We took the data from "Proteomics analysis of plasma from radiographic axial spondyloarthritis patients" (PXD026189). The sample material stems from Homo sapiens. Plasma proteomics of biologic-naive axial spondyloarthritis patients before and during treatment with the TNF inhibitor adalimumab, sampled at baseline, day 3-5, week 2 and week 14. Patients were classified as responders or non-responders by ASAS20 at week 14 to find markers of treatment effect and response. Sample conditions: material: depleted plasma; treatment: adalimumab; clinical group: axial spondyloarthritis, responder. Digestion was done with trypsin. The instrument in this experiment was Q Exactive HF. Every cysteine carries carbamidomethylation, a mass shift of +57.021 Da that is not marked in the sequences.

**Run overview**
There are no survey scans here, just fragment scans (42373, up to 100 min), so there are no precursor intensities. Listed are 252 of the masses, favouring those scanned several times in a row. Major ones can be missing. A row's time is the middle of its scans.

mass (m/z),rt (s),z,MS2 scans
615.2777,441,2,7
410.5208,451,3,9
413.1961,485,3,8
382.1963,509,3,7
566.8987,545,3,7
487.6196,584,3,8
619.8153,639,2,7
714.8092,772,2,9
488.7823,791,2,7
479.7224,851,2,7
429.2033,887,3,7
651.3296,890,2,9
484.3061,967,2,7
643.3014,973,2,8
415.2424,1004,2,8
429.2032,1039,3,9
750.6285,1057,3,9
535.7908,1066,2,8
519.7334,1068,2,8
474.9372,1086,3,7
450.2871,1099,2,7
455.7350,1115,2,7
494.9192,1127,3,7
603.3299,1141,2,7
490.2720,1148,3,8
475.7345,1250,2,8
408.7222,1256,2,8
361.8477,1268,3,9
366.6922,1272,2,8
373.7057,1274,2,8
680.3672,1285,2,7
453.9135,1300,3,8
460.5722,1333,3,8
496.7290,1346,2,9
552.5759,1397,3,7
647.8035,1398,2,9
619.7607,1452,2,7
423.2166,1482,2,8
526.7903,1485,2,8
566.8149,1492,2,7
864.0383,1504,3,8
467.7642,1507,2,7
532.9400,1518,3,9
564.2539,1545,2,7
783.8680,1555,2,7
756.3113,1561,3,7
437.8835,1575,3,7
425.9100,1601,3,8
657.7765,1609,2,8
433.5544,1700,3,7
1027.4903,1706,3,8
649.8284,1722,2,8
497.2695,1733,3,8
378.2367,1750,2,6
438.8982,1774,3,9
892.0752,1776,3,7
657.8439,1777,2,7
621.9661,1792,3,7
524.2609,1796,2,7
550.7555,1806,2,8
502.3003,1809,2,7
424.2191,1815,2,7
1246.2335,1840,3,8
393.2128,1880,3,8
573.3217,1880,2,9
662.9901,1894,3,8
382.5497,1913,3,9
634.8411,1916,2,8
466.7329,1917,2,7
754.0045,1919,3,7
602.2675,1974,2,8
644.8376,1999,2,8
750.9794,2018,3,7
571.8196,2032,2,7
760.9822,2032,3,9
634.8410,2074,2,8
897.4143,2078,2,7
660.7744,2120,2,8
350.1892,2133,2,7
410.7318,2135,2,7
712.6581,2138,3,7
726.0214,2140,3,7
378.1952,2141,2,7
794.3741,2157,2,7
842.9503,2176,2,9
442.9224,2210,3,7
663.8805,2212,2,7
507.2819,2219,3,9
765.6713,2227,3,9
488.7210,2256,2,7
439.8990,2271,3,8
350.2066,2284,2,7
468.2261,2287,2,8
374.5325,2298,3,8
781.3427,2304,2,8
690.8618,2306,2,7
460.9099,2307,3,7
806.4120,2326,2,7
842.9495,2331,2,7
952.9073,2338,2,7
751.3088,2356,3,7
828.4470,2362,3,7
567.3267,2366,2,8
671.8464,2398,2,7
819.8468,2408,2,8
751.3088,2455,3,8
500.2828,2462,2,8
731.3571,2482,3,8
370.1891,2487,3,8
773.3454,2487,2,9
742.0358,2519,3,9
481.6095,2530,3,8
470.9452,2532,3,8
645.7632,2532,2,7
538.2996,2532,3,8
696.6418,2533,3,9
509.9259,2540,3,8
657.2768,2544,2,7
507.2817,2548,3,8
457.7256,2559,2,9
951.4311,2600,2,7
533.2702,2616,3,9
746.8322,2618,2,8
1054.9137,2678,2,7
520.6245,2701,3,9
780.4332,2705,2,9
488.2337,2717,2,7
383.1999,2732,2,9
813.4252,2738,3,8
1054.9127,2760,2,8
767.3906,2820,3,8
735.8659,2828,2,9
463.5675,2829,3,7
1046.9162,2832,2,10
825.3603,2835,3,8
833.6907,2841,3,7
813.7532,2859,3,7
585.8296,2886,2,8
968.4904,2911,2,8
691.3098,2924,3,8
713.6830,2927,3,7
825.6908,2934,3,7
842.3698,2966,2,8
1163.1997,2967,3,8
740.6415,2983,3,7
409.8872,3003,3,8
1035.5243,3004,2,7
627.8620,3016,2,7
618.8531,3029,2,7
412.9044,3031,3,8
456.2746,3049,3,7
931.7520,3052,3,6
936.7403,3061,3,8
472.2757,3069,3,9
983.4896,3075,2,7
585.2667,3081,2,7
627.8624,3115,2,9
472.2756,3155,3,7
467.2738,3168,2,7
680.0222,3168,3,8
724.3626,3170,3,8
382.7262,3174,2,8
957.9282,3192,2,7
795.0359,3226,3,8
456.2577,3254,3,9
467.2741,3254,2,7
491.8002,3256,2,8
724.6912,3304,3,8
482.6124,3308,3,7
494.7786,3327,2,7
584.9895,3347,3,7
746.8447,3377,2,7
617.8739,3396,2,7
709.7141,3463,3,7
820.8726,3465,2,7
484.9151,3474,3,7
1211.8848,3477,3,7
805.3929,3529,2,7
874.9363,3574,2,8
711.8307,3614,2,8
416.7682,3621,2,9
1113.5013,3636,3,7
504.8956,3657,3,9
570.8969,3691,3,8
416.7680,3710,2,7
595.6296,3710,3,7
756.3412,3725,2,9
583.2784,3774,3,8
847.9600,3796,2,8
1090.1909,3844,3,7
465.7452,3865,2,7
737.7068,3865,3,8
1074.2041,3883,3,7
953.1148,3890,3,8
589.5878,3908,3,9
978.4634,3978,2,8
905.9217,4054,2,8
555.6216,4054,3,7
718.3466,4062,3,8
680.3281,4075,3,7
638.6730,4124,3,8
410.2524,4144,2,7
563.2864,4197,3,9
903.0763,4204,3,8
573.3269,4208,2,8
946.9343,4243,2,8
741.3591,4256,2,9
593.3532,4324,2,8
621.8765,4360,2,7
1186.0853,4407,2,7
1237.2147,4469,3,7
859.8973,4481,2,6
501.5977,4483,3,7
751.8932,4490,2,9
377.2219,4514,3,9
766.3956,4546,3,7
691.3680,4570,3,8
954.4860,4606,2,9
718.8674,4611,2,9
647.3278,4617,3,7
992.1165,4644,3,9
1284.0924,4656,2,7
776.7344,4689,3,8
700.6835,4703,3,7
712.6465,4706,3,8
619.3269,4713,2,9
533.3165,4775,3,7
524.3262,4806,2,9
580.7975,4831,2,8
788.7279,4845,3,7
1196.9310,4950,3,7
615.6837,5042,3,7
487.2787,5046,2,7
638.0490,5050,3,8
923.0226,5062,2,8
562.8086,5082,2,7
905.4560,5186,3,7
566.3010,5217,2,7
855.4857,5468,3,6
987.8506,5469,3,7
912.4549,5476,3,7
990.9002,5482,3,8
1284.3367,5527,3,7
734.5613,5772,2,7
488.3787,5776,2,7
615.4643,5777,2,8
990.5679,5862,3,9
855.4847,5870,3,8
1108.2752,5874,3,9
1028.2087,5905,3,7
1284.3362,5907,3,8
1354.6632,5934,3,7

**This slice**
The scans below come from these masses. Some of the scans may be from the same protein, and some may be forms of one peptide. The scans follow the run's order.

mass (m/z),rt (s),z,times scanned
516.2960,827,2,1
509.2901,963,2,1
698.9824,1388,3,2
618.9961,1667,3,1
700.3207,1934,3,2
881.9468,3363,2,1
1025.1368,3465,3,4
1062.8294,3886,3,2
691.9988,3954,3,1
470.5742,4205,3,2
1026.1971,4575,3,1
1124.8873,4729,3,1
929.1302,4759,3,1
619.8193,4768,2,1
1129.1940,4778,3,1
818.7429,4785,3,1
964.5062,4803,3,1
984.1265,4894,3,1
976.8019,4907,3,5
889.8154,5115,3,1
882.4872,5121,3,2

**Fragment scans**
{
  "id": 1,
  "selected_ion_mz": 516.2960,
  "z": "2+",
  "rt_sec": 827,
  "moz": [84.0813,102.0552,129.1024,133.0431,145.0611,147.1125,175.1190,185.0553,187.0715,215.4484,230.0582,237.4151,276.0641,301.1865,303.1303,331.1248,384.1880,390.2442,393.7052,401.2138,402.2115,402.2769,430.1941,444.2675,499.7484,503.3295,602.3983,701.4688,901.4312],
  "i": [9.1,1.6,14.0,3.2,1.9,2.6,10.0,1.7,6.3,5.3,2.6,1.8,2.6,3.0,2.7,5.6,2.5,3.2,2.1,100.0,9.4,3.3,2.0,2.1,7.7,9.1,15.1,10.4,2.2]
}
Matched peaks: y5 (602.40), y1-H2O (129.10), y6 (701.47), imm(K-NH3) (84.08), b3 (331.12), y3 (402.28), a3 (303.13), y1 (147.11), b7²⁺ (393.71), b4 (430.19)
Proposed sequence: NTDVSIRVK (0.99)
From: Alpha-2,8-sialyltransferase 8E (ST8SIA5, O15466)

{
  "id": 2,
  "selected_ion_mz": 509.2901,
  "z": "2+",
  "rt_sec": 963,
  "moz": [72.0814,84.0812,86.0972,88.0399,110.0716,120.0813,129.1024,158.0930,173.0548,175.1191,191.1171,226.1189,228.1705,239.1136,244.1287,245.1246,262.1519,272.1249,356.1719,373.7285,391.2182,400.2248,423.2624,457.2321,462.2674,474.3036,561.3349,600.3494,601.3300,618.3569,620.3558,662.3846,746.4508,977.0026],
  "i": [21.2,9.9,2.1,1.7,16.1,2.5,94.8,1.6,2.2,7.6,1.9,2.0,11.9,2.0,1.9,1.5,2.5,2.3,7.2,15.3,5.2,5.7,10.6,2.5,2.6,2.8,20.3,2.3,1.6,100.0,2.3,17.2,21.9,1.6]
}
Matched peaks: y6 (618.36), y7 (746.45), imm(V) (72.08), y5 (561.33), y7²⁺ (373.73), int. VK (228.17), y8²⁺ (423.26), imm(K-NH3) (84.08), y1 (175.12), b4 (400.22), y4 (474.30), y2 (262.15), b5 (457.23), y6-H2O (600.35), b3 (272.12), b2 (173.05), imm(L/I) (86.10), a3 (244.13), imm(D) (88.04), y1-NH3 (158.09), y6-NH3 (601.33), y2-NH3 (245.12)
Proposed sequence: GDVKGSVLSR (0.99)
From: Apolipoprotein B-100 (APOB, P04114)

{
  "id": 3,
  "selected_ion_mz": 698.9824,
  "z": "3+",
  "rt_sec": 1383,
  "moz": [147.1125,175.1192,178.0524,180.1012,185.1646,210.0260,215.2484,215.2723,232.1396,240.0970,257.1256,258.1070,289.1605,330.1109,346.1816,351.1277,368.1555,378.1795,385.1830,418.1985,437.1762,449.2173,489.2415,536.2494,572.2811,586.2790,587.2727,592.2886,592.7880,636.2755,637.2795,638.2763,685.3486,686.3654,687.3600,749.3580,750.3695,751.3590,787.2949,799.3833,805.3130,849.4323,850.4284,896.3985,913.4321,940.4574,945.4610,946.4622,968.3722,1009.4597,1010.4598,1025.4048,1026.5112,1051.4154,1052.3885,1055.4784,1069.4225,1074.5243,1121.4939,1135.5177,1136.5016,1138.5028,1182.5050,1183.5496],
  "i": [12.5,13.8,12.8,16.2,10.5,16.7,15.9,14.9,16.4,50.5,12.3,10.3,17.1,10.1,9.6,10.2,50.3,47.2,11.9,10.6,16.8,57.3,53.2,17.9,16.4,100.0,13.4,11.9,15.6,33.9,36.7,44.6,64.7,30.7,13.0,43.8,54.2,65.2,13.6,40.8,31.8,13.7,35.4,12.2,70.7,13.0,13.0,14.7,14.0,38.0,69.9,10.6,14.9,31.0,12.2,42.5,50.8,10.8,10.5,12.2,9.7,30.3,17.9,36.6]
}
Matched peaks: y5 (586.28), y8 (913.43), y6 (685.35), y4 (449.22), b9 (1069.42), y3 (378.18), y7 (799.38), b7 (805.31), b9-H2O (1051.42), b10 (1182.51), y9 (1026.51), b8 (968.37), b7-H2O (787.29), y1 (147.11), y8-NH3 (896.40), b9-NH3 (1052.39), b3-H2O (330.11)
Proposed sequence: EAM(ox)ERGDYTLNNVHACAK (0.99)
From: Complement component C8 beta chain (C8B, P07358)

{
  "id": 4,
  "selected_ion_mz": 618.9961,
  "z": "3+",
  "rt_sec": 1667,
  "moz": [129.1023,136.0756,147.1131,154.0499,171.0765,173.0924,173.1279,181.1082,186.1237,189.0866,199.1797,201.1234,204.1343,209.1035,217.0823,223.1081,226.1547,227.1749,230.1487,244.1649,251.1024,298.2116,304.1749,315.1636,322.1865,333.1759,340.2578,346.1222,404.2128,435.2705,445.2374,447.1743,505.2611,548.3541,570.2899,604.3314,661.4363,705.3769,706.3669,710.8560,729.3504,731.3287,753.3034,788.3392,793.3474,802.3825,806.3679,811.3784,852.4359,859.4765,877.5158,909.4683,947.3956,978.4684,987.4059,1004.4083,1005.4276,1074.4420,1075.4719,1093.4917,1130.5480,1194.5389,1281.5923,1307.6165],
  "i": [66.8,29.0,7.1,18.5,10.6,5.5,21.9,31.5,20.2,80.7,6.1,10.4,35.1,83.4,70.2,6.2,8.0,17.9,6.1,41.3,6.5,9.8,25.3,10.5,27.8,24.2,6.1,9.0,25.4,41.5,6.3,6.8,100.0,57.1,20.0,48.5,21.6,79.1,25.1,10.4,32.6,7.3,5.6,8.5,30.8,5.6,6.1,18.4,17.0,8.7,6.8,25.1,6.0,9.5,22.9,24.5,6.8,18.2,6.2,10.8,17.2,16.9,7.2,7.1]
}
Matched peaks: b2 (209.10), y1-H2O (129.10), b5 (548.35), b4 (435.27), y2 (244.16), y8-CH4SO (729.35), a2 (181.11), y8 (793.35), b3 (322.19), b3-H2O (304.17), b6 (661.44), y12-CH4SO (1130.55), y12 (1194.54), y11 (1093.49), y14²⁺ (710.86), int. AII (298.21), y10 (978.47), y2-H2O (226.15), y13 (1307.62), y1 (147.11), b8 (877.52), y5 (445.24), y11-H2O (1075.47), int. IIL (340.26)
Proposed sequence: HAIILLTDGKSNM(ox)GGSPK (0.99)
From: Complement C2 (C2, P06681)
Likely interfering peptide: SEETKENEGFTVTAEGK, charge 3, m/z 619.29; its peaks: y2 (204.13), b2 (217.08), y3 (333.18), b3 (346.12), y4 (404.21), b4 (447.17), y5 (505.26), y6 (604.33), y7 (705.38), y9 (909.47), b8 (947.40), b9 (1004.41), y12 (1281.59)

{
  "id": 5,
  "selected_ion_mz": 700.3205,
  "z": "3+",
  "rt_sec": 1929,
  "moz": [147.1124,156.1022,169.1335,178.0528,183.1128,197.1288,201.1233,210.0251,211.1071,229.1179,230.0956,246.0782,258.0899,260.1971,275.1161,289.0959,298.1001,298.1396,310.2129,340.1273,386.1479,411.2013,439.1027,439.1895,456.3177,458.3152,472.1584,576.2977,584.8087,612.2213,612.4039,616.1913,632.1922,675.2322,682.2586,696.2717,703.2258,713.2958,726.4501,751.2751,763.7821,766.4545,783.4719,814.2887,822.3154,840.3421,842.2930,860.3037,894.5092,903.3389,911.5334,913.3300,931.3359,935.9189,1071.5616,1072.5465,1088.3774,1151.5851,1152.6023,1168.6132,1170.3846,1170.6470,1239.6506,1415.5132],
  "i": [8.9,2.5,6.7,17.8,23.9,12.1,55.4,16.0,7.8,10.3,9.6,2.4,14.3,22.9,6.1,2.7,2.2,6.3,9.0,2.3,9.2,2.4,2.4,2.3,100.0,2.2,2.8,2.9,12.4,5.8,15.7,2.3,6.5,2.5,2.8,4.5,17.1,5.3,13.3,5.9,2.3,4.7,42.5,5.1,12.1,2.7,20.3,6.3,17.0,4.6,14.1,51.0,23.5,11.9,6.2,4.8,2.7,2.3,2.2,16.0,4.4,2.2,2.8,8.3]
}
Matched peaks: y4 (456.32), a2 (201.12), b8-H2O (913.33), y8 (783.47), b8 (931.34), y2 (260.20), b7-H2O (842.29), y9-NH3 (894.51), y11 (1168.61), y6 (612.40), int. PC (258.09), y9 (911.53), y7 (726.45), y11²⁺ (584.81), int. VP (197.13), b15²⁺ (822.32), y17²⁺ (935.92), b2 (229.12), int. PC-CO (230.10), int. PCQ (386.15), int. PVL (310.21), y1 (147.11), b2-H2O (211.11), int. VP-CO (169.13), b7 (860.30), b3-H2O (298.14), y10 (1071.56), a8 (903.34), y11-NH3²⁺ (576.30), int. SSCH (472.16), b6-H2O (682.26), y12 (1239.65), int. CQ (289.10), y11-NH3 (1151.59), b14-H2O²⁺ (763.78)
Proposed sequence: EVSSCHCAPCQGNGVPVLK (0.99)
From: Complement component C8 beta chain (C8B, P07358)

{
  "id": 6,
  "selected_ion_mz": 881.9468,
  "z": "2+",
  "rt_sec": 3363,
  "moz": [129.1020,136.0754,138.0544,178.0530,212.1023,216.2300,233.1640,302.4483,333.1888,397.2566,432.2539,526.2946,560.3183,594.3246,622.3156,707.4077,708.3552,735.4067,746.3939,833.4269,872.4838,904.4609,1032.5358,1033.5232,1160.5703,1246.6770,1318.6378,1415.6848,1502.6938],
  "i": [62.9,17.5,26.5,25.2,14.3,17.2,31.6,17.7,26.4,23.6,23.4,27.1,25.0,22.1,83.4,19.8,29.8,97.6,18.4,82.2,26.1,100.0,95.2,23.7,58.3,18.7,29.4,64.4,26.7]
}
Matched peaks: y8 (904.46), y9 (1032.54), y7 (833.43), y13 (1415.68), y10 (1160.57), a2 (233.16), y13²⁺ (708.36), y12 (1318.64), y3 (333.19), y5 (560.32), y4 (432.25), y6 (746.39)
Proposed sequence: FLSPSAQQASWQVSAR (0.99)
From: Apolipoprotein B-100 (APOB, P04114)

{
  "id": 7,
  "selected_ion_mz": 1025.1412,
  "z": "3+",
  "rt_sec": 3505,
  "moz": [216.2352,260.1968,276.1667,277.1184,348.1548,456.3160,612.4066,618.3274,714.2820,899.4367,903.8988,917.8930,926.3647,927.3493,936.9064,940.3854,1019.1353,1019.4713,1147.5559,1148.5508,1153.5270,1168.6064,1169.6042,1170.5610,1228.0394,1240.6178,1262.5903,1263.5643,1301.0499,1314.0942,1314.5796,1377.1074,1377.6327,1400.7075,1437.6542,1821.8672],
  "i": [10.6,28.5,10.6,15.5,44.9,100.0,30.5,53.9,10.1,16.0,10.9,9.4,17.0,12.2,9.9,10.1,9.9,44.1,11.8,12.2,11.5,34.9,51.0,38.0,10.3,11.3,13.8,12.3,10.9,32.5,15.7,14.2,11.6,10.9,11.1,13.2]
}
Matched peaks: y4 (456.32), y11 (1169.60), precursor-NH3³⁺ (1019.47), y6 (612.41), y2 (260.20), y12 (1240.62), y25²⁺ (1437.65), b23-NH3²⁺ (1301.05), precursor-H2O³⁺ (1019.14)
Proposed sequence: QALEEFQKEVSSCHCAPCQGN(deam)GVPVLK (0.50); QALEEFQKEVSSCHCAPCQ(deam)GNGVPVLK (0.05)
From: Complement component C8 beta chain (C8B, P07358), if the peptide is right

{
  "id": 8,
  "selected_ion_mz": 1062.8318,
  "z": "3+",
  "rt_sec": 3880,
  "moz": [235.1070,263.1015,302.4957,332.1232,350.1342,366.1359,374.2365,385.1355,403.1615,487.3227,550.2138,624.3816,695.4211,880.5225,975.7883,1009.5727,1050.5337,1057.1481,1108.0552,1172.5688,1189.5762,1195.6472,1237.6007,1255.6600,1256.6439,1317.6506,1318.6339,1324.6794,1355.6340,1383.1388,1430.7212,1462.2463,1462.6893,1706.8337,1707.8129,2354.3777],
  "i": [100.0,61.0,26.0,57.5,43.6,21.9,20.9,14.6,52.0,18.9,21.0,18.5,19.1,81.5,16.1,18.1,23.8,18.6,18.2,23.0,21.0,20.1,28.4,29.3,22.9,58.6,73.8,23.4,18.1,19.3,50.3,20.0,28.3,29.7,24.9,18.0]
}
Matched peaks: a2 (235.11), y8 (880.52), y22²⁺ (1318.63), b2 (263.10), b3-H2O (332.12), b4-H2O (403.16), b3 (350.13), y18²⁺ (1050.53), y11 (1324.68), y20²⁺ (1172.57), b5 (550.21), y3 (374.24), y10 (1195.65), y23²⁺ (1383.14), y6 (695.42), y4 (487.32), y5 (624.38), y19²⁺ (1108.06), y9 (1009.57)
Proposed sequence: DFSAEYEEDGKYEGLQEWEGKAHLNIK picked at isotope +1 (0.99)
From: Apolipoprotein B-100 (APOB, P04114)

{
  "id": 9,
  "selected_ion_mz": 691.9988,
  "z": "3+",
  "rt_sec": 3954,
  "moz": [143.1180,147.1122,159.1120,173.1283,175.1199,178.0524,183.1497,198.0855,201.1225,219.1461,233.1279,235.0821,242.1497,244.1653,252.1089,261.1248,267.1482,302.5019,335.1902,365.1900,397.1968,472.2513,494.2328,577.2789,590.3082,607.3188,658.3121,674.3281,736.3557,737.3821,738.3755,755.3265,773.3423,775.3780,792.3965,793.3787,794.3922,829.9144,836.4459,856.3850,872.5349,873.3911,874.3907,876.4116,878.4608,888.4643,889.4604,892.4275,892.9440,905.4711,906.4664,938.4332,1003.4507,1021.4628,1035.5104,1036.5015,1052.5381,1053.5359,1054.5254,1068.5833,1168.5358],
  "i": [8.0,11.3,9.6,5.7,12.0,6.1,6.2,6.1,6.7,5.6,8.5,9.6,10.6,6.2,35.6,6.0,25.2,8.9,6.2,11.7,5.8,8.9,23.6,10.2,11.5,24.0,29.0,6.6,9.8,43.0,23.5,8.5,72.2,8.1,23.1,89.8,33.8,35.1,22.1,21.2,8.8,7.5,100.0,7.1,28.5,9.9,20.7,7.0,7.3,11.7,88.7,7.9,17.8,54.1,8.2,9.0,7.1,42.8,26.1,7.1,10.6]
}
Matched peaks: y8 (874.39), b7 (793.38), b8 (906.47), y7 (773.34), y9 (1021.46), b9 (1053.54), b2 (252.11), y6 (658.31), b5 (607.32), b4 (494.23), y8-H2O (856.39), y9-H2O (1003.45), b3 (365.19), y1 (147.11), y10 (1168.54), b8-H2O (888.46), b6 (736.36), b2-NH3 (235.08), b9-NH3 (1036.50), y4 (472.25), y7-H2O (755.33), b9-H2O (1035.51), b7-H2O (775.38), y3 (335.19), b7²⁺ (397.20)
Proposed sequence: NHLQ(deam)LEGLFFTN(deam)GEHTSK (0.98)
From: Apolipoprotein B-100 (APOB, P04114)

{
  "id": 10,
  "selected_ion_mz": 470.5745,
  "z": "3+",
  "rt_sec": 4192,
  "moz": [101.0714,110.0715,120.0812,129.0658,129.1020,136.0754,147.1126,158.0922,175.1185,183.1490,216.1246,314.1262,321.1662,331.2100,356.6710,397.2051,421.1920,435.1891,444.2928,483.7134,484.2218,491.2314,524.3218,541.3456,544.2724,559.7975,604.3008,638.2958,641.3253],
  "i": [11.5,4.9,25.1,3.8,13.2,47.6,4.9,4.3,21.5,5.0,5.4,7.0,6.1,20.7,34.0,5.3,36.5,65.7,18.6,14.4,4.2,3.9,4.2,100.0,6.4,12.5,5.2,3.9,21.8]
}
Matched peaks: nothing assigned
Proposed sequence: no confident match

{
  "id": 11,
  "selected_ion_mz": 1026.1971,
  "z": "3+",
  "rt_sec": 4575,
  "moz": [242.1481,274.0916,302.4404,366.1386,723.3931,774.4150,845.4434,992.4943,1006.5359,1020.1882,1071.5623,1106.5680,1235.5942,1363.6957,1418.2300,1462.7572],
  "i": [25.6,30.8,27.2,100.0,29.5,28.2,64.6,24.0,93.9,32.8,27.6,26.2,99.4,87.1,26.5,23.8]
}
Matched peaks: y11 (1235.59), y12 (1363.70), y8 (845.44), precursor-NH3³⁺ (1020.19), y7 (774.42), b10 (1071.56), b2 (242.15), y13 (1462.76)
Proposed sequence: LQGTSKIDDIWNLEVKENFAGEATLQR picked at isotope +1 (0.85)
From: Apolipoprotein B-100 (APOB, P04114)

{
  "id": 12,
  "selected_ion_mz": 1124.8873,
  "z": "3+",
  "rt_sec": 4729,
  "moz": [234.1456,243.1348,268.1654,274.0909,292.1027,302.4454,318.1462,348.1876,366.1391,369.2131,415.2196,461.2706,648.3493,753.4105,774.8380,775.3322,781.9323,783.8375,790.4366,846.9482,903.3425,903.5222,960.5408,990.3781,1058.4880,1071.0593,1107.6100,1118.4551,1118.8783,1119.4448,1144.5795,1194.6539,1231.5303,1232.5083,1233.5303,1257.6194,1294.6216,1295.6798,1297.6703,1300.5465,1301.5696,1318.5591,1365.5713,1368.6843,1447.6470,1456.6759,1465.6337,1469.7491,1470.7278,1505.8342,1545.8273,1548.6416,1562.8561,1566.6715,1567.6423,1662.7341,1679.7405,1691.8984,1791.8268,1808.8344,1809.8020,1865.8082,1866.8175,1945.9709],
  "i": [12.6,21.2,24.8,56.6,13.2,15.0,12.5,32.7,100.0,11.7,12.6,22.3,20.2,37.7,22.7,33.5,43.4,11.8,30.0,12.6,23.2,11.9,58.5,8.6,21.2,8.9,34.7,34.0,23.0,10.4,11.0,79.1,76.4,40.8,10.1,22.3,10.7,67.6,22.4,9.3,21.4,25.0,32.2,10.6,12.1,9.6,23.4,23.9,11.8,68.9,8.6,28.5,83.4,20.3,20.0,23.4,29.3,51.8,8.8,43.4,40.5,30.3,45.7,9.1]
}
Matched peaks: y15 (1562.86), y11 (1194.65), b11 (1231.53), y14 (1505.83), y12 (1295.68), y9 (960.54), y16 (1691.90), b17 13C (1866.82), y15²⁺ (781.93), y14²⁺ (753.41), y10 (1107.61), b10 (1118.46), b14-NH3²⁺ (775.33), y3 (348.19), b17 (1865.81), y7 (790.44), b15 (1679.74), b14-H2O (1548.64), b12 (1318.56), int. GPL (268.17), b15-NH3 (1662.73), b13 (1465.63), b8 (903.34), b14-H2O²⁺ (774.84), y4 (461.27), int. IE (243.13), b14 (1566.67), y12²⁺ (648.35), y2 (234.15), y8 (903.52), b14²⁺ (783.84), int. GPLT (369.21), b12-H2O (1300.55), b9 (990.38), y15-NH3 (1545.83)
Proposed sequence: FSDEGTHESQISFTIEGPLTSFGLSNKINSK picked at isotope +2 (0.99)
From: Apolipoprotein B-100 (APOB, P04114)

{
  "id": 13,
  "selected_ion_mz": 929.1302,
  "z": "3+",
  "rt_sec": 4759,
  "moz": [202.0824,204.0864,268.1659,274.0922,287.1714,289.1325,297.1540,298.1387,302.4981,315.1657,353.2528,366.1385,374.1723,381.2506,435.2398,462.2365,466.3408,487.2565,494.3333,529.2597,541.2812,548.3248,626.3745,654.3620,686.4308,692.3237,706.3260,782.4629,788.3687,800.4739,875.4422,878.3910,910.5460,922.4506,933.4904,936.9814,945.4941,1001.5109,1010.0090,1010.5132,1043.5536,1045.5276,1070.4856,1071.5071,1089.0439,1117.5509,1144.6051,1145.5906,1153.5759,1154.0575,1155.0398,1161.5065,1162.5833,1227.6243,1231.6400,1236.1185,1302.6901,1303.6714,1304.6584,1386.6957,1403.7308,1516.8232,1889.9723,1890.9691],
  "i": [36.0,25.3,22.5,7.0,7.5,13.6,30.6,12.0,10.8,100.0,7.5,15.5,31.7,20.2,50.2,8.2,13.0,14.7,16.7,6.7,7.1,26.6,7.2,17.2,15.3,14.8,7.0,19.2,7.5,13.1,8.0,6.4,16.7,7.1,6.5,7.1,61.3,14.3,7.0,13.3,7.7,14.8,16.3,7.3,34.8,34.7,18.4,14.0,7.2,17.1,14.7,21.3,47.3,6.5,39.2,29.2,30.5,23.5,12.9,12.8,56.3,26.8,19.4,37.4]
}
Matched peaks: b3 (315.17), y17²⁺ (945.49), y13 (1403.73), y21²⁺ (1162.58), y11 (1231.64), y17 13C (1890.97), b2 (202.08), y20²⁺ (1089.04), int. Q(deam)PF (374.17), b3-H2O (297.15), y12 (1302.69), y22²⁺ (1236.12), y14 (1516.82), y17 (1889.97), y10 (1144.61), y21-NH3²⁺ (1154.06), y6 (686.43), y19²⁺ (1045.53), int. PFEI (487.26), y18-NH3²⁺ (1001.51), y18²⁺ 13C (1010.51), y13-NH3 (1386.70), b3-NH3 (298.14), b4 (462.24), y9 (1043.55), a3 (287.17), y21-H2O²⁺ (1153.58), y17-NH3²⁺ (936.98), y18²⁺ (1010.01), b8-H2O (878.39)
Proposed sequence: NSLFFSAQ(deam)PFEITASTNNEGNLKVR (0.98)
From: Apolipoprotein B-100 (APOB, P04114)

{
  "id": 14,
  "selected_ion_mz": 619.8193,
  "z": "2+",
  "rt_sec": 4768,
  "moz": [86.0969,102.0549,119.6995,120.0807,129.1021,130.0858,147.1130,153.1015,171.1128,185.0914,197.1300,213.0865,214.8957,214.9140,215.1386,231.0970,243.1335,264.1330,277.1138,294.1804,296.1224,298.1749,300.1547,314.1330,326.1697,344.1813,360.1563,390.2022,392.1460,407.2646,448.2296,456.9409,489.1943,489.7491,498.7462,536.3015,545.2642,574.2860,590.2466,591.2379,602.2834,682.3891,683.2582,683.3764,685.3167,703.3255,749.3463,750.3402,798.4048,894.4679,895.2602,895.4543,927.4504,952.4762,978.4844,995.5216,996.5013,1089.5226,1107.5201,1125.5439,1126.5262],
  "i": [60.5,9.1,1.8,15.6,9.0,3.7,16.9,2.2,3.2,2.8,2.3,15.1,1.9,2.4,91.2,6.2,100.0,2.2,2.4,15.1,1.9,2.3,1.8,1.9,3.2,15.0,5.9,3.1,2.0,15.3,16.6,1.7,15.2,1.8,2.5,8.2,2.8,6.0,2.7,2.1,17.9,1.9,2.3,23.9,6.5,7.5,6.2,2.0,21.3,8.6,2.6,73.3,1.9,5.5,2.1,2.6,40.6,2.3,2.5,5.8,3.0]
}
Matched peaks: nothing assigned
Proposed sequence: unknown

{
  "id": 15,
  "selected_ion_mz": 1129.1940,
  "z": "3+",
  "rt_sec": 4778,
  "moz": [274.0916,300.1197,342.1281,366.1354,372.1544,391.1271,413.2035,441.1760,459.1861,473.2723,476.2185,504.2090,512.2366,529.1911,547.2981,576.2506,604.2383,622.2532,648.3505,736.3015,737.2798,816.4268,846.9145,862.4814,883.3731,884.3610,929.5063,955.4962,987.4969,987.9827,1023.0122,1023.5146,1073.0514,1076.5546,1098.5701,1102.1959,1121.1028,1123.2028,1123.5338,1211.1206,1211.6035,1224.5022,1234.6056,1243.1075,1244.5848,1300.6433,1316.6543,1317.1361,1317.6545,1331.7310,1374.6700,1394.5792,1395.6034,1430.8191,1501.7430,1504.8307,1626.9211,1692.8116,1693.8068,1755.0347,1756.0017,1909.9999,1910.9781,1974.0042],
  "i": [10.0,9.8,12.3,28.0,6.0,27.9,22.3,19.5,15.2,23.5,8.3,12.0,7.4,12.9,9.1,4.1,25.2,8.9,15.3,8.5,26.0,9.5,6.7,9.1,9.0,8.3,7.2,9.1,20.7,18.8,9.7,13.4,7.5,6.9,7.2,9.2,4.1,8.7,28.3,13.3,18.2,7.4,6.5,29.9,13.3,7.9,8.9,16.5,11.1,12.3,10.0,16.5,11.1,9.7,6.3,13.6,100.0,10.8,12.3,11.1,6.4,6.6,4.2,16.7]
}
Matched peaks: y24²⁺ (1243.11), precursor-NH3³⁺ (1123.53), int. SYD (366.14), b6-NH3 (737.28), y4 (473.27), y19²⁺ (987.50), y19 (1974.00), b12-H2O (1394.58), b4-NH3 (459.19), y20²⁺ 13C (1023.51), y24-CH4SO²⁺ (1211.12), b15 (1693.81), b12-NH3 (1395.60), y16 (1692.81), y20²⁺ (1023.01), y8 (816.43), y19-CH4SO²⁺ (955.50), b7-H2O (883.37), b5-NH3 (622.25), y25²⁺ (1316.65), precursor-H2O³⁺ (1123.20), b6-H2O (736.30), b7-NH3 (884.36), b4 (476.22), y12 (1300.64), int. PEDVA (512.24), b10-H2O (1224.50), y9 (929.51), y10 (1076.55), y16²⁺ (846.91), y19-CH4SO (1910.00), y24-NH3²⁺ (1234.61), b3-NH3 (372.15)
Proposed sequence: QPYSYDFPEDVAPALGTSFSHM(ox)LGATNPTQK (0.90)
From: Complement C2 (C2, P06681)
Likely interfering peptide: TECIKPVVQEVLTITPFQR, charge 2, m/z 1129.61; its peaks: y5 (648.35), y7 (862.48), y12 (1430.82), y15 (1755.03)

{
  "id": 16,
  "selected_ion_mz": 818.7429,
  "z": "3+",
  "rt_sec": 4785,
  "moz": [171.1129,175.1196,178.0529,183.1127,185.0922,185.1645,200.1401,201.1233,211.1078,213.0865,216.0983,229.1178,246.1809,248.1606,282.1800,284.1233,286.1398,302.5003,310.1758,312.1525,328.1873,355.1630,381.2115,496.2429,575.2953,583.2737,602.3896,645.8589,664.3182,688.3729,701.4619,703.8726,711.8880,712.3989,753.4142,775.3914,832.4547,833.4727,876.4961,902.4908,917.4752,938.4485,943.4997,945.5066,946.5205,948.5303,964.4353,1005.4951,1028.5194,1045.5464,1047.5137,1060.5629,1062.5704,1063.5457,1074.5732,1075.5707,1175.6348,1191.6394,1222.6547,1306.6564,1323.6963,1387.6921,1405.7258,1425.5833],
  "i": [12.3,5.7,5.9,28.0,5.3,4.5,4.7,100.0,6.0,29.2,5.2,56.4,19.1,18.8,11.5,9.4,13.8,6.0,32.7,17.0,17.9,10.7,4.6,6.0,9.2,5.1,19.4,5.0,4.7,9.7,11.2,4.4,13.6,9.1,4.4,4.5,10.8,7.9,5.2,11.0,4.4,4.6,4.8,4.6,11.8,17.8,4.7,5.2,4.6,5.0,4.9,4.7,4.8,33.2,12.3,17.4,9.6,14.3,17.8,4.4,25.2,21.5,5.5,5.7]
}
Matched peaks: a2 (201.12), b2 (229.12), b3-H2O (310.18), y2 (246.18), b3 (328.19), int. VAD (286.14), b5-H2O (496.24), b2-H2O (211.11), b6-H2O (583.27), b4-H2O (381.21), y14-NH3²⁺ (775.39), y16-H2O²⁺ (917.48)
Proposed sequence: EVVADSVWVDVKDSCM(ox)GTLVVK picked at isotope +2 (0.50); EVVADSVW(ox)VDVKDSCMGTLVVK picked at isotope +2 (0.10)
From: Complement C3 (C3, Q2UVX4, Bos taurus), a common contaminant, if the peptide is right

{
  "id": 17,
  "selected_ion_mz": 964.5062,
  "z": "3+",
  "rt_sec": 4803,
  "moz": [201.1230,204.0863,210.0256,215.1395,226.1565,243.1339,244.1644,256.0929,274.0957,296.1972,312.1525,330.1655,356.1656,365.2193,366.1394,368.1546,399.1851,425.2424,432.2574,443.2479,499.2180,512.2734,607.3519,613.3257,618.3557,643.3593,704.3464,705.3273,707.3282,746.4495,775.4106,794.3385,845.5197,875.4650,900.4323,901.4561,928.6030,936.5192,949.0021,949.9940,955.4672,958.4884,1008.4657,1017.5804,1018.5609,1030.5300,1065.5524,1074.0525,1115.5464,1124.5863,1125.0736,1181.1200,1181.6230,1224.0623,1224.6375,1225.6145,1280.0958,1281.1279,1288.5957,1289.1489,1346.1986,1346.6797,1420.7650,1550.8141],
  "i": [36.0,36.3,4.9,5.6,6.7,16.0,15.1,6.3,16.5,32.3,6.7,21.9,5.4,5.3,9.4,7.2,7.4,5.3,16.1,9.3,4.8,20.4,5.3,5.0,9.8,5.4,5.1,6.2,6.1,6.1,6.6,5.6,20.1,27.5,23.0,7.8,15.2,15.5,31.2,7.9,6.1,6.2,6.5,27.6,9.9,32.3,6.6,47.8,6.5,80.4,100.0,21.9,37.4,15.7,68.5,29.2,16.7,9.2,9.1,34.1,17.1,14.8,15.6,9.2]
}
Matched peaks: y21²⁺ (1124.59), y23²⁺ (1224.64), y20²⁺ (1074.05), y22²⁺ 13C (1181.62), b2 (201.12), y24²⁺ (1289.15), b3-H2O (296.20), y19²⁺ (1030.53), y18²⁺ (949.00), y10 (1017.58), y17²⁺ (875.47), y22²⁺ (1181.12), int. SLE (330.17), b5-H2O (512.27), y8 (845.52), int. LE (243.13), y14 (1420.77), y6 (618.36), b4 (443.25), int. SLE-H2O (312.15), y15²⁺ (775.41), y20-NH3²⁺ (1065.55), precursor-NH3³⁺ (958.49), y7 (746.45), int. LT (215.14), b6 (643.36), y7-NH3²⁺ (365.22), b4-H2O (425.24), int. TSYF (499.22)
Proposed sequence: LSLESLTSYFSIESSTKGDVKGSVLSR picked at isotope +1 (0.99)
From: Apolipoprotein B-100 (APOB, P04114)

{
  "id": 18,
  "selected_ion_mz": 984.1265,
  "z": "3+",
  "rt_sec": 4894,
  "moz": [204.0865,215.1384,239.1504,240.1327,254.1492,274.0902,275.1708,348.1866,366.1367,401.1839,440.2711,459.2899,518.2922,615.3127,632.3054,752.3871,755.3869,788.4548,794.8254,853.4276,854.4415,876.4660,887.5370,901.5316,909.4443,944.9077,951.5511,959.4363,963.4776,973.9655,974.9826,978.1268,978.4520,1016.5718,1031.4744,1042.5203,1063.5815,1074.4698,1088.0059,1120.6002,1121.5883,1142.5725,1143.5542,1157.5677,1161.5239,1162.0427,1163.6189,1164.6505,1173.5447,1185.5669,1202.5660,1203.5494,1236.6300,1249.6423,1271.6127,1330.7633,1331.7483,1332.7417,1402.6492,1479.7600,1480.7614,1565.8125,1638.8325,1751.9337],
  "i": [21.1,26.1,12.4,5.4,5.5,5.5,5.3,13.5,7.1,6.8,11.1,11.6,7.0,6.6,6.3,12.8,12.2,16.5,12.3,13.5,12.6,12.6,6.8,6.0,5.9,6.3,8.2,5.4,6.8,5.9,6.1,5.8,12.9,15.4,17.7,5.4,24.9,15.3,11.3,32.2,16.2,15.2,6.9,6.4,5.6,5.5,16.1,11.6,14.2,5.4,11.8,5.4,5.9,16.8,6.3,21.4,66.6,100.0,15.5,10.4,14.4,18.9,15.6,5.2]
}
Matched peaks: y11 (1120.60), y10 (1063.58), b26²⁺ (1402.65), y3 (348.19), y8 (853.43), precursor-NH3³⁺ (978.45), y7 (752.39), y5 (518.29), y21²⁺ (1157.57), y12 (1271.61), precursor-H2O³⁺ (978.13)
Proposed sequence: FSDEGTHESQISFTIEGPLTSFGLSNK, carrying a sodium ion in place of a proton (+21.982 Da) at an undetermined site (0.40)
From: Apolipoprotein B-100 (APOB, P04114), if the peptide is right

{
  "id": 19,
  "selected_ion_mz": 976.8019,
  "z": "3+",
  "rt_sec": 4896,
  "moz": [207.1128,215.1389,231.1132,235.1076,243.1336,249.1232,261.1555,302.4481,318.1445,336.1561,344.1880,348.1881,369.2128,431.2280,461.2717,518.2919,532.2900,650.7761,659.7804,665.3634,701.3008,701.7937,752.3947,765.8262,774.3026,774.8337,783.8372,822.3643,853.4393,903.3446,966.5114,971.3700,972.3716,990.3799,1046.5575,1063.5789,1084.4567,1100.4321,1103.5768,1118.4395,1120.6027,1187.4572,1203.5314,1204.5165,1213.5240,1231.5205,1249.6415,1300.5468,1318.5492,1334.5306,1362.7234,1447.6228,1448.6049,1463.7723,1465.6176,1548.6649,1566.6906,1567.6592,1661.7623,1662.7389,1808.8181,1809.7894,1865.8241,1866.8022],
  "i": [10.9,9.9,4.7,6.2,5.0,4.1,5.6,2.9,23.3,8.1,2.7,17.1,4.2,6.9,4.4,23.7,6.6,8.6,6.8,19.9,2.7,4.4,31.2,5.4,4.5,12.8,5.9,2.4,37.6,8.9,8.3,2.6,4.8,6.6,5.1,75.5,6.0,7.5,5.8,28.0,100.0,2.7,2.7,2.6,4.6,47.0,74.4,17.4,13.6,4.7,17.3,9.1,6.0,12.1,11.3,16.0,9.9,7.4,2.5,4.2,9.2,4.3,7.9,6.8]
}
Matched peaks: y11 (1120.60), y10 (1063.58), y12 (1249.64), b11 (1231.52), y8 (853.44), y7 (752.39), b10 (1118.44), y5 (518.29), int. SFT-H2O (318.14), y6 (665.36), b12-H2O (1300.55), y13 (1362.72), y3 (348.19), b14-H2O (1548.66), b12 (1318.55), b14-H2O²⁺ (774.83), y14 (1463.77), b13 (1465.62), a2 (207.11), int. TI (215.14), b16 (1808.82), b13-H2O (1447.62), b8 (903.34), b12-H2O²⁺ (650.78), int. SFT (336.16), b17 (1865.82), b10-H2O (1100.43), b12²⁺ (659.78), b9 (990.38), y10²⁺ (532.29), b2 (235.11), b13-NH3 (1448.60), b14²⁺ (783.84), y11-NH3 (1103.58), y2 (261.16), y10-NH3 (1046.56), int. IE (243.13), b9-H2O (972.37), int. FT-H2O (231.11), b11-H2O (1213.52), b7 (774.30), y4 (461.27), int. GPLT (369.21), b15-NH3 (1662.74), int. FT (249.12), a11 (1203.53), b15-H2O (1661.76)
Proposed sequence: FSDEGTHESQISFTIEGPLTSFGLSNK (0.99)
From: Apolipoprotein B-100 (APOB, P04114)

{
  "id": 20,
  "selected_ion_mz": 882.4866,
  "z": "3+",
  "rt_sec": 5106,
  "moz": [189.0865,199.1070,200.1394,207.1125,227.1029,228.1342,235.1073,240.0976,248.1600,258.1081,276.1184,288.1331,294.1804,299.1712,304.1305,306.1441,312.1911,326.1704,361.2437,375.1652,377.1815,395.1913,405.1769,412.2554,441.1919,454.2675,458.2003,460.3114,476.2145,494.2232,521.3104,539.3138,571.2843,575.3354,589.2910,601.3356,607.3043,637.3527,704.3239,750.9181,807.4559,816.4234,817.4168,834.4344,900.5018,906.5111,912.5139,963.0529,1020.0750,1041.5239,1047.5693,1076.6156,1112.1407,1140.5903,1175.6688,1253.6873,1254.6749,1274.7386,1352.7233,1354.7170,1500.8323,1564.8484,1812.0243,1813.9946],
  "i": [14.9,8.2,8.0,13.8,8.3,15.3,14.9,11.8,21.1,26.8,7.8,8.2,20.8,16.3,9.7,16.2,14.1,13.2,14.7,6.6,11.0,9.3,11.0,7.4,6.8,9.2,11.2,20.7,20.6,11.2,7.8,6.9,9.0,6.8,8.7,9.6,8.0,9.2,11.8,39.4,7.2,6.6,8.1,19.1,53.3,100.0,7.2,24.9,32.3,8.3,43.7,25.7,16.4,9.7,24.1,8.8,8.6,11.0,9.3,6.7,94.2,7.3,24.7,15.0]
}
Matched peaks: y16²⁺ (906.51), y13 (1500.83), y8 (900.50), y9 (1047.57), y13²⁺ (750.92), y18²⁺ (1020.08), b3-H2O (258.11), y19²⁺ (1076.62), y17²⁺ (963.05), y16 (1812.02), y10 (1175.67), y2 (248.16), int. LPT-H2O (294.18), y4 (460.31), b5-H2O (476.21), b8 (834.43), y20²⁺ (1112.14), int. ALN (299.17), int. SFA (306.14), int. LN (228.13), b2 (189.09), int. SF (235.11), y3 (361.24), int. LPT (312.19), int. SF-CO (207.11), int. PEV (326.17), b7-NH3 (704.32), b5 (494.22), b4-H2O (405.18), y11 (1274.74), int. PEVKF (601.34), int. PEVK (454.27), int. PTLPEV (637.35), b6-H2O (589.29), int. PE (227.10), int. PT (199.11), int. SFA-H2O (288.13), int. LN-CO (200.14), b6 (607.30), b3 (276.12), int. ALNL (412.26), y14²⁺ (807.46), y5 (575.34), b8-H2O (816.42)
Proposed sequence: TSSFALNLPTLPEVKFPEVDVLTK (0.99)
From: Apolipoprotein B-100 (APOB, P04114)

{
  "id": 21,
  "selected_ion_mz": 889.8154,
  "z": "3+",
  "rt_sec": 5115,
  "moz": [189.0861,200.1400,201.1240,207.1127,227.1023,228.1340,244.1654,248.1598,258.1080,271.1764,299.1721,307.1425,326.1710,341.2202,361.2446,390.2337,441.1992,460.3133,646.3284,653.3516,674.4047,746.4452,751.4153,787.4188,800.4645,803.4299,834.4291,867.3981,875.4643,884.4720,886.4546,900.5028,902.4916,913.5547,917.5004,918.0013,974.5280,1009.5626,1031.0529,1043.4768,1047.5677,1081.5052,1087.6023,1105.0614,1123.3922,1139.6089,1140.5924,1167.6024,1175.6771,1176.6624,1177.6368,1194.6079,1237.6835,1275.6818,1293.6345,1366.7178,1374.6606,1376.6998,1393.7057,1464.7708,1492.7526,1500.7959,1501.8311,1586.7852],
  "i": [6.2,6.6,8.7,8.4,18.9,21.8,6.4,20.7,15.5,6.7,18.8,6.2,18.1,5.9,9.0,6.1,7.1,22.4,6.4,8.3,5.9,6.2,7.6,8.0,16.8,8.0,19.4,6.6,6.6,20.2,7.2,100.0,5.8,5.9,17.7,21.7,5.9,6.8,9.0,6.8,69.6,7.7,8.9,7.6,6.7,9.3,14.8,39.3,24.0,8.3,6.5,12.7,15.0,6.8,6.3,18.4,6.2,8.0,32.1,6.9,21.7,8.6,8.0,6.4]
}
Relative to scan 20, this peptide measures about 21.99 Da heavier. The peaks in common include that scan's b2, b8, y2, y3, y4, y8, y9 and y10. Shifted by that mass, divided by the ion's charge: that scan's y16²⁺ to 917.50, y18²⁺ to 1031.05, y19²⁺ to 1087.60.
Matched peaks: y8 (900.50), y9 (1047.57), b13 (1393.71), y10 (1175.68), y4 (460.31), int. LN (228.13), b14 (1492.75), y16²⁺ 13C (918.00), y2 (248.16), b16²⁺ (884.47), b8 (834.43), int. PE (227.10), int. ALN (299.17), int. PEV (326.17), y16²⁺ (917.50), b3-H2O (258.11), y18²⁺ (1031.05), y3 (361.24), y19²⁺ (1087.60), int. PEVDVL (653.35), int. PEVD (441.20), a14 (1464.77), b16-H2O²⁺ (875.46), int. LN-CO (200.14), b2 (189.09), y6 (674.40), int. LNL (341.22)
Proposed sequence: TSSFALNLPTLPEVKFPEVDVLTK, carrying a sodium ion in place of a proton (+21.982 Da) at an undetermined site (0.90)
From: Apolipoprotein B-100 (APOB, P04114)

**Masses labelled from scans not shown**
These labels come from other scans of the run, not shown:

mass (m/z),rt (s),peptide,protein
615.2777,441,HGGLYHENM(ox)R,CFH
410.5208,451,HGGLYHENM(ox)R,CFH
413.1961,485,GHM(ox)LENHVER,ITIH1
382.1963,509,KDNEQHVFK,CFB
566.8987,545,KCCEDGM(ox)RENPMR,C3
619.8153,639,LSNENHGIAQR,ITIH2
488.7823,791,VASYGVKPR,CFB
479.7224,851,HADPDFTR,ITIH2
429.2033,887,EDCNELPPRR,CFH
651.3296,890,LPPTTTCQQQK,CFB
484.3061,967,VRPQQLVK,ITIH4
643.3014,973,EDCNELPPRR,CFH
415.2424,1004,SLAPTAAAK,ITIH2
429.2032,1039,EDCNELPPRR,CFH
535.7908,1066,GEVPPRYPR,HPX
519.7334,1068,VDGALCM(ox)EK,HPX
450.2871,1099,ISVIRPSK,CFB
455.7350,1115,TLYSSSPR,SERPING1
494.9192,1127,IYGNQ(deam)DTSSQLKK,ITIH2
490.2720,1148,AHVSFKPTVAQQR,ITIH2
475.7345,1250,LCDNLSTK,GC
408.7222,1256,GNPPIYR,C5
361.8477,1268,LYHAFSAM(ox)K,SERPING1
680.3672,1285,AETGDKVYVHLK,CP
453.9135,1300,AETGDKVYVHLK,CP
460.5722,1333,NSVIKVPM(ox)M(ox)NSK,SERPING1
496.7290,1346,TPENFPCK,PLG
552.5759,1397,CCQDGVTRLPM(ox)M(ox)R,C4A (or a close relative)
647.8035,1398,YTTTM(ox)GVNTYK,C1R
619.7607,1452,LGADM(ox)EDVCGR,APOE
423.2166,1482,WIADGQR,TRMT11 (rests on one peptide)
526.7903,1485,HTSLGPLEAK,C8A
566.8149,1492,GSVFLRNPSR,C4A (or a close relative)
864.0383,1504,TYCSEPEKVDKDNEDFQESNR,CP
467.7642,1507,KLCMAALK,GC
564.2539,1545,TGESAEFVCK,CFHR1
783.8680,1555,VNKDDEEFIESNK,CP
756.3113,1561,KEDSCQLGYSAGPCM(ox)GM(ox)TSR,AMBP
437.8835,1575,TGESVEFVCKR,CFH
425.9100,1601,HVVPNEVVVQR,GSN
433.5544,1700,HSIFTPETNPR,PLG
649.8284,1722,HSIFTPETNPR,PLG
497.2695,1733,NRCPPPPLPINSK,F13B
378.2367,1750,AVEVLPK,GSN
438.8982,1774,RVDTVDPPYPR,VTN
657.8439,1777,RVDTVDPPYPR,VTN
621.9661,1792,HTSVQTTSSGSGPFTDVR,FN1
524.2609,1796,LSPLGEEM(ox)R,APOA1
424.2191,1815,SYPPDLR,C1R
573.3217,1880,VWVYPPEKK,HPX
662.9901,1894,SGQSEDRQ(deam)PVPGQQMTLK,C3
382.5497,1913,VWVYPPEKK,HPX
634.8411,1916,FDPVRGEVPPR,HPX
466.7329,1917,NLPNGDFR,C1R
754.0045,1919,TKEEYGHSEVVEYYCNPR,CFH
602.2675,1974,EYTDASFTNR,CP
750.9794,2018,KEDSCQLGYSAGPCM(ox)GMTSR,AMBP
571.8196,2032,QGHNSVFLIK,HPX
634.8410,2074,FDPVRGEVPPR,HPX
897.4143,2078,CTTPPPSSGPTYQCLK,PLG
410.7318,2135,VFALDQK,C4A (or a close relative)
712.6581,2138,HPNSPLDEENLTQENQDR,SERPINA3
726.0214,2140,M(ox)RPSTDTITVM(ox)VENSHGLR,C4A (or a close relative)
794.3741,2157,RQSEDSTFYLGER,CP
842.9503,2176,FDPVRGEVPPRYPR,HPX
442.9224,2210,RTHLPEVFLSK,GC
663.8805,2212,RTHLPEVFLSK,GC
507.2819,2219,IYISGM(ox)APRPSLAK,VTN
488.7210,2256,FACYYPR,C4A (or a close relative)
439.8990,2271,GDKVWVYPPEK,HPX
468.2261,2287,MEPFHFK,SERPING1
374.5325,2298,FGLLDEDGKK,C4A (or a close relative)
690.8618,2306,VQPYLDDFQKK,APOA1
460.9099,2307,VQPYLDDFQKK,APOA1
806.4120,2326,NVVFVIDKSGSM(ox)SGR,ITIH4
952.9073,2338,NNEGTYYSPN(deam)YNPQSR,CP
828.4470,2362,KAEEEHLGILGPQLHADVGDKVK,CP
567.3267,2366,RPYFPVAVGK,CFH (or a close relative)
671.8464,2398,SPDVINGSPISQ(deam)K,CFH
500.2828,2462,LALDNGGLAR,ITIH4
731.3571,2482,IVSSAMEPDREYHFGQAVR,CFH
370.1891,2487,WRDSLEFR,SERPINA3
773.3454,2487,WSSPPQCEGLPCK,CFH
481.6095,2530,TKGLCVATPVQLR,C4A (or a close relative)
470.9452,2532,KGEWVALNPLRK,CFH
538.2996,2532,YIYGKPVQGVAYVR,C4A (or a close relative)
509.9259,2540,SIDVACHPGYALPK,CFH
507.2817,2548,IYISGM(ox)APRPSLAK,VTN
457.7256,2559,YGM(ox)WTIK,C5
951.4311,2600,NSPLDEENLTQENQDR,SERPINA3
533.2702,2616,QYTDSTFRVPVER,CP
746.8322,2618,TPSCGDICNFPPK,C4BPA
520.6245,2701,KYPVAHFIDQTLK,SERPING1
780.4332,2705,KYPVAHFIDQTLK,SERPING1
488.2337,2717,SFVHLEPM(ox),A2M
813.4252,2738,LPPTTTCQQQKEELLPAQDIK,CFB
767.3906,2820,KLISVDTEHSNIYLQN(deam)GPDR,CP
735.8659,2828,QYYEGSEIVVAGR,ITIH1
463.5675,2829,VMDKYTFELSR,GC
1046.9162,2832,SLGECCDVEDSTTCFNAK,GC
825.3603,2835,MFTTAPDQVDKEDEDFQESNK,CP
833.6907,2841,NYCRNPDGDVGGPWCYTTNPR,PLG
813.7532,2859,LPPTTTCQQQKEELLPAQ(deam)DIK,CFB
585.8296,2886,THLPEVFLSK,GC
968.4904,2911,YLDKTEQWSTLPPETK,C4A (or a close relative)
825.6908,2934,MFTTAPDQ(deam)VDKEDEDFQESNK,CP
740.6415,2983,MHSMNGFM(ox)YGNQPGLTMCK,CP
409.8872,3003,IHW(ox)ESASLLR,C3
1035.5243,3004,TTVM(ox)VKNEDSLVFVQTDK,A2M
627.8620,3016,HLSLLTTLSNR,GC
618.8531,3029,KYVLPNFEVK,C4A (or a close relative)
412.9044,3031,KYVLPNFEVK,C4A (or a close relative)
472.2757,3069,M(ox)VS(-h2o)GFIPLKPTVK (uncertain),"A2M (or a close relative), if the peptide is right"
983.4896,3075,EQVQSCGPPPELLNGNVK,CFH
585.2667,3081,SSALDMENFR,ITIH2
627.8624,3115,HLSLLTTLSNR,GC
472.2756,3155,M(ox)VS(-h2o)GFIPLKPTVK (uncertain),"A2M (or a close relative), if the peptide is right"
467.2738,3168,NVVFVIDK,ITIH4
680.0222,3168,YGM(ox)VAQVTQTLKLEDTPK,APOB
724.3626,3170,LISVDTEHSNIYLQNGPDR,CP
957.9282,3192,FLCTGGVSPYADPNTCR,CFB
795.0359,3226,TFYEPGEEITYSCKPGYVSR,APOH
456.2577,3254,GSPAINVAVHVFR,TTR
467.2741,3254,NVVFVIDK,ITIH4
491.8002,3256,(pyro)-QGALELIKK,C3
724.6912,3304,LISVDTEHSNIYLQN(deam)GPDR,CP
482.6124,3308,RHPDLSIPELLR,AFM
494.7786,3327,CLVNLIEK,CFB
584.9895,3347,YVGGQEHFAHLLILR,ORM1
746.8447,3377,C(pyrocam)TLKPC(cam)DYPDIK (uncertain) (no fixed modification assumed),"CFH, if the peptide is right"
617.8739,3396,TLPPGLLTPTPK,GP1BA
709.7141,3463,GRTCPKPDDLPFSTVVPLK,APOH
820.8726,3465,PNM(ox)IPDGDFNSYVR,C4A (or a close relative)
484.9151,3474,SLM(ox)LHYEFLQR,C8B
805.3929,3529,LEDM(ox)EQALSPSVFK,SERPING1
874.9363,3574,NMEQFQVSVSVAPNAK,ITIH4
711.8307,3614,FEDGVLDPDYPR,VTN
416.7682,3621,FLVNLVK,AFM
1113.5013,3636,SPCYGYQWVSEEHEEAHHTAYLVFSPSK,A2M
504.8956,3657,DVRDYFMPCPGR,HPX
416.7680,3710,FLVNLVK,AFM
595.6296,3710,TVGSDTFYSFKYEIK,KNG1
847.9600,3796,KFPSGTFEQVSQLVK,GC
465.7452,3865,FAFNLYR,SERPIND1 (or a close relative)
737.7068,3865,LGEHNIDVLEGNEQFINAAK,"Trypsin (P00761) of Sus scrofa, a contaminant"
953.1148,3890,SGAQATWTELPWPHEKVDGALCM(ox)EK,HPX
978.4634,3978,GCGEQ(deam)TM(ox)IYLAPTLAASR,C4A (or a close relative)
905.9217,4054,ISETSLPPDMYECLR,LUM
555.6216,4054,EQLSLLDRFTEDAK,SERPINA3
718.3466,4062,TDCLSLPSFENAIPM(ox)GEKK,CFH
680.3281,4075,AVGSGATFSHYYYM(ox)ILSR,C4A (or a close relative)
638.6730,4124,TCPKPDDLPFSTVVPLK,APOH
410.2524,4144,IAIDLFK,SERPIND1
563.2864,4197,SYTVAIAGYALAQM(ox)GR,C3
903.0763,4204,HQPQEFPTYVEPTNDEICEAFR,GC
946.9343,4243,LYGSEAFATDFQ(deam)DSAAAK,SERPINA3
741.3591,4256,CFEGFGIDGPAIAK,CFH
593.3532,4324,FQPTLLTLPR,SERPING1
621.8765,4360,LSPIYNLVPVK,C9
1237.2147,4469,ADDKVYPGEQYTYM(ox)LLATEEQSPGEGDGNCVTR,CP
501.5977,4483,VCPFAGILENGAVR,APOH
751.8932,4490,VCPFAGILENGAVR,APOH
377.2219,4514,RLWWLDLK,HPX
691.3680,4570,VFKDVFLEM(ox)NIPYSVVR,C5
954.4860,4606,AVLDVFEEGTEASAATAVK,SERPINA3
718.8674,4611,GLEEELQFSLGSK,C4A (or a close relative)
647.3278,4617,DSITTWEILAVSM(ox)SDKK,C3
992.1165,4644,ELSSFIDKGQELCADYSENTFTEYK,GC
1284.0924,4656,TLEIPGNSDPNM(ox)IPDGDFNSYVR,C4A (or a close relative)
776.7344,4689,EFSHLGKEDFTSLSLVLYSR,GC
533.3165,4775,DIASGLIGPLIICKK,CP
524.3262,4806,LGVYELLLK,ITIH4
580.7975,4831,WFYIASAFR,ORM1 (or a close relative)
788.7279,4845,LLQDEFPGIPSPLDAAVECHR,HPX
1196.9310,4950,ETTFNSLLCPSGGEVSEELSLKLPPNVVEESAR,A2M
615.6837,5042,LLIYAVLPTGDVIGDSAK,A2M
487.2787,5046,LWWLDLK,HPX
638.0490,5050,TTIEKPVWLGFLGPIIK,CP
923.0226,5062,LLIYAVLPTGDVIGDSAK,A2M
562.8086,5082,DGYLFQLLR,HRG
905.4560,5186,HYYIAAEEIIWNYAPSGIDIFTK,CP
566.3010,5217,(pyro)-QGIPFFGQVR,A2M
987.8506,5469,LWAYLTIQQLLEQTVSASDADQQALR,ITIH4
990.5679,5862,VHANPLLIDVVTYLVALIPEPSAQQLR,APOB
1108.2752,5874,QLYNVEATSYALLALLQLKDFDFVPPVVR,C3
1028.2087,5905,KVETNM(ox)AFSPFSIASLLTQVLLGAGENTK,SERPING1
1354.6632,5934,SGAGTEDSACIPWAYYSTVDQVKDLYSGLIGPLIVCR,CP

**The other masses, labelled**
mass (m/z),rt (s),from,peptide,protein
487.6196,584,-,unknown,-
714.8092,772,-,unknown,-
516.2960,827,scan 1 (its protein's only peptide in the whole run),NTDVSIRVK,ST8SIA5 (rests on one peptide)
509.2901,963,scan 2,GDVKGSVLSR,APOB
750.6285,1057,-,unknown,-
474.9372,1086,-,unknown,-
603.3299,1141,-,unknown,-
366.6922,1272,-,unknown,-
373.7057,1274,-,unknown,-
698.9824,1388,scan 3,EAM(ox)ERGDYTLNNVHACAK,C8B
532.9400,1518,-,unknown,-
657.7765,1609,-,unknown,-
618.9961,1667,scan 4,HAIILLTDGKSNM(ox)GGSPK,C2
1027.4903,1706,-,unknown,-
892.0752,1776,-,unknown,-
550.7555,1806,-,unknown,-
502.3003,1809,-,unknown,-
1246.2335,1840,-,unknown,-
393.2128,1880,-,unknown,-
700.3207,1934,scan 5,EVSSCHCAPCQGNGVPVLK,C8B
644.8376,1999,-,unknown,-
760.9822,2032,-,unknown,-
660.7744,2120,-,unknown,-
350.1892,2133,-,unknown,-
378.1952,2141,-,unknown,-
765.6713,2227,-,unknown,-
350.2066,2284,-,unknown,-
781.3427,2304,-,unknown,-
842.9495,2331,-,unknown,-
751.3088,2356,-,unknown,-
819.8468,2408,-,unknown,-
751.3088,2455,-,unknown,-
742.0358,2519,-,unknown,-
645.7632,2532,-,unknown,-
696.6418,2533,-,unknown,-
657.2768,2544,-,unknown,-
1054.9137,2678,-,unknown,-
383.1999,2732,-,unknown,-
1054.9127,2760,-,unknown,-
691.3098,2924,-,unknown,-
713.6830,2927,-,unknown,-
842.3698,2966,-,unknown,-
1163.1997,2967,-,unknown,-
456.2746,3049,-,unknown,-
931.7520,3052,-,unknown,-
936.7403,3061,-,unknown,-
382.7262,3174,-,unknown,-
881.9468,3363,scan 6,FLSPSAQQASWQVSAR,APOB
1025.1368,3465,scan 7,QALEEFQKEVSSCHCAPCQGN(deam)GVPVLK (only a guess),"C8B, if the peptide is right"
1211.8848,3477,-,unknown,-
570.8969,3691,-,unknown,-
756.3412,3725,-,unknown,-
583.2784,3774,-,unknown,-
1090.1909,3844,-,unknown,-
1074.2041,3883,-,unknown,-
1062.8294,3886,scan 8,DFSAEYEEDGKYEGLQEWEGKAHLNIK picked at isotope +1,APOB
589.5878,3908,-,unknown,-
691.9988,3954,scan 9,NHLQ(deam)LEGLFFTN(deam)GEHTSK,APOB
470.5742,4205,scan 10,unknown,-
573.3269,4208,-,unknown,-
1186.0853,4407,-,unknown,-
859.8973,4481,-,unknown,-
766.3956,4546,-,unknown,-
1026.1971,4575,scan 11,LQGTSKIDDIWNLEVKENFAGEATLQR picked at isotope +1,APOB
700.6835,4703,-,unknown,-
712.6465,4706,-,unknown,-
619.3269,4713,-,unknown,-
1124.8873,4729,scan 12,FSDEGTHESQISFTIEGPLTSFGLSNKINSK picked at isotope +2,APOB
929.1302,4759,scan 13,NSLFFSAQ(deam)PFEITASTNNEGNLKVR,APOB
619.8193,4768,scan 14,unknown,-
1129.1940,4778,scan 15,QPYSYDFPEDVAPALGTSFSHM(ox)LGATNPTQK,C2
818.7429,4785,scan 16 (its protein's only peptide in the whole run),EVVADSVWVDVKDSCM(ox)GTLVVK picked at isotope +2 (uncertain),"C3 of Bos taurus, a contaminant, if the peptide is right (rests on one peptide)"
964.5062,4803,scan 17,LSLESLTSYFSIESSTKGDVKGSVLSR picked at isotope +1,APOB
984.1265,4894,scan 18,"FSDEGTHESQISFTIEGPLTSFGLSNK and a sodium ion in place of a proton (+21.982 Da), position not fixed by the fragments (only a guess)","APOB, if the peptide is right"
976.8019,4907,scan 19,FSDEGTHESQISFTIEGPLTSFGLSNK,APOB
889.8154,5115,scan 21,"TSSFALNLPTLPEVKFPEVDVLTK and a sodium ion in place of a proton (+21.982 Da), position not fixed by the fragments",APOB
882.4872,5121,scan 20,TSSFALNLPTLPEVKFPEVDVLTK,APOB
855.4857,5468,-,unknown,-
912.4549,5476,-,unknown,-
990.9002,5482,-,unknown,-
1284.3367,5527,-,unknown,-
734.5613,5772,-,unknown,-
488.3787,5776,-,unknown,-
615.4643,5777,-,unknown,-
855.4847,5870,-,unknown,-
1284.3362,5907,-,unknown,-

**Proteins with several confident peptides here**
- Scans 2, 6, 8, 9, 11, 12, 13, 17, 19, 20 and 21: 10 peptides of Apolipoprotein B-100 (APOB, P04114). These scans cover residues 2936-2966, 3035-3059, 3077-3092, 3481-3507, 3532-3558, 3569-3586, 3776-3799 and 3953-3979 of its 4563 residues. Scan 18 may belong here too.
- Scans 3 and 5: 2 peptides of Complement component C8 beta chain (C8B, P07358). These scans cover residues 363-380 and 499-517 of its 591 residues. Scan 7 may belong here too.
- Scans 4 and 15: 2 peptides of Complement C2 (C2, P06681). These scans cover residues 206-236 and 369-386 of its 752 residues.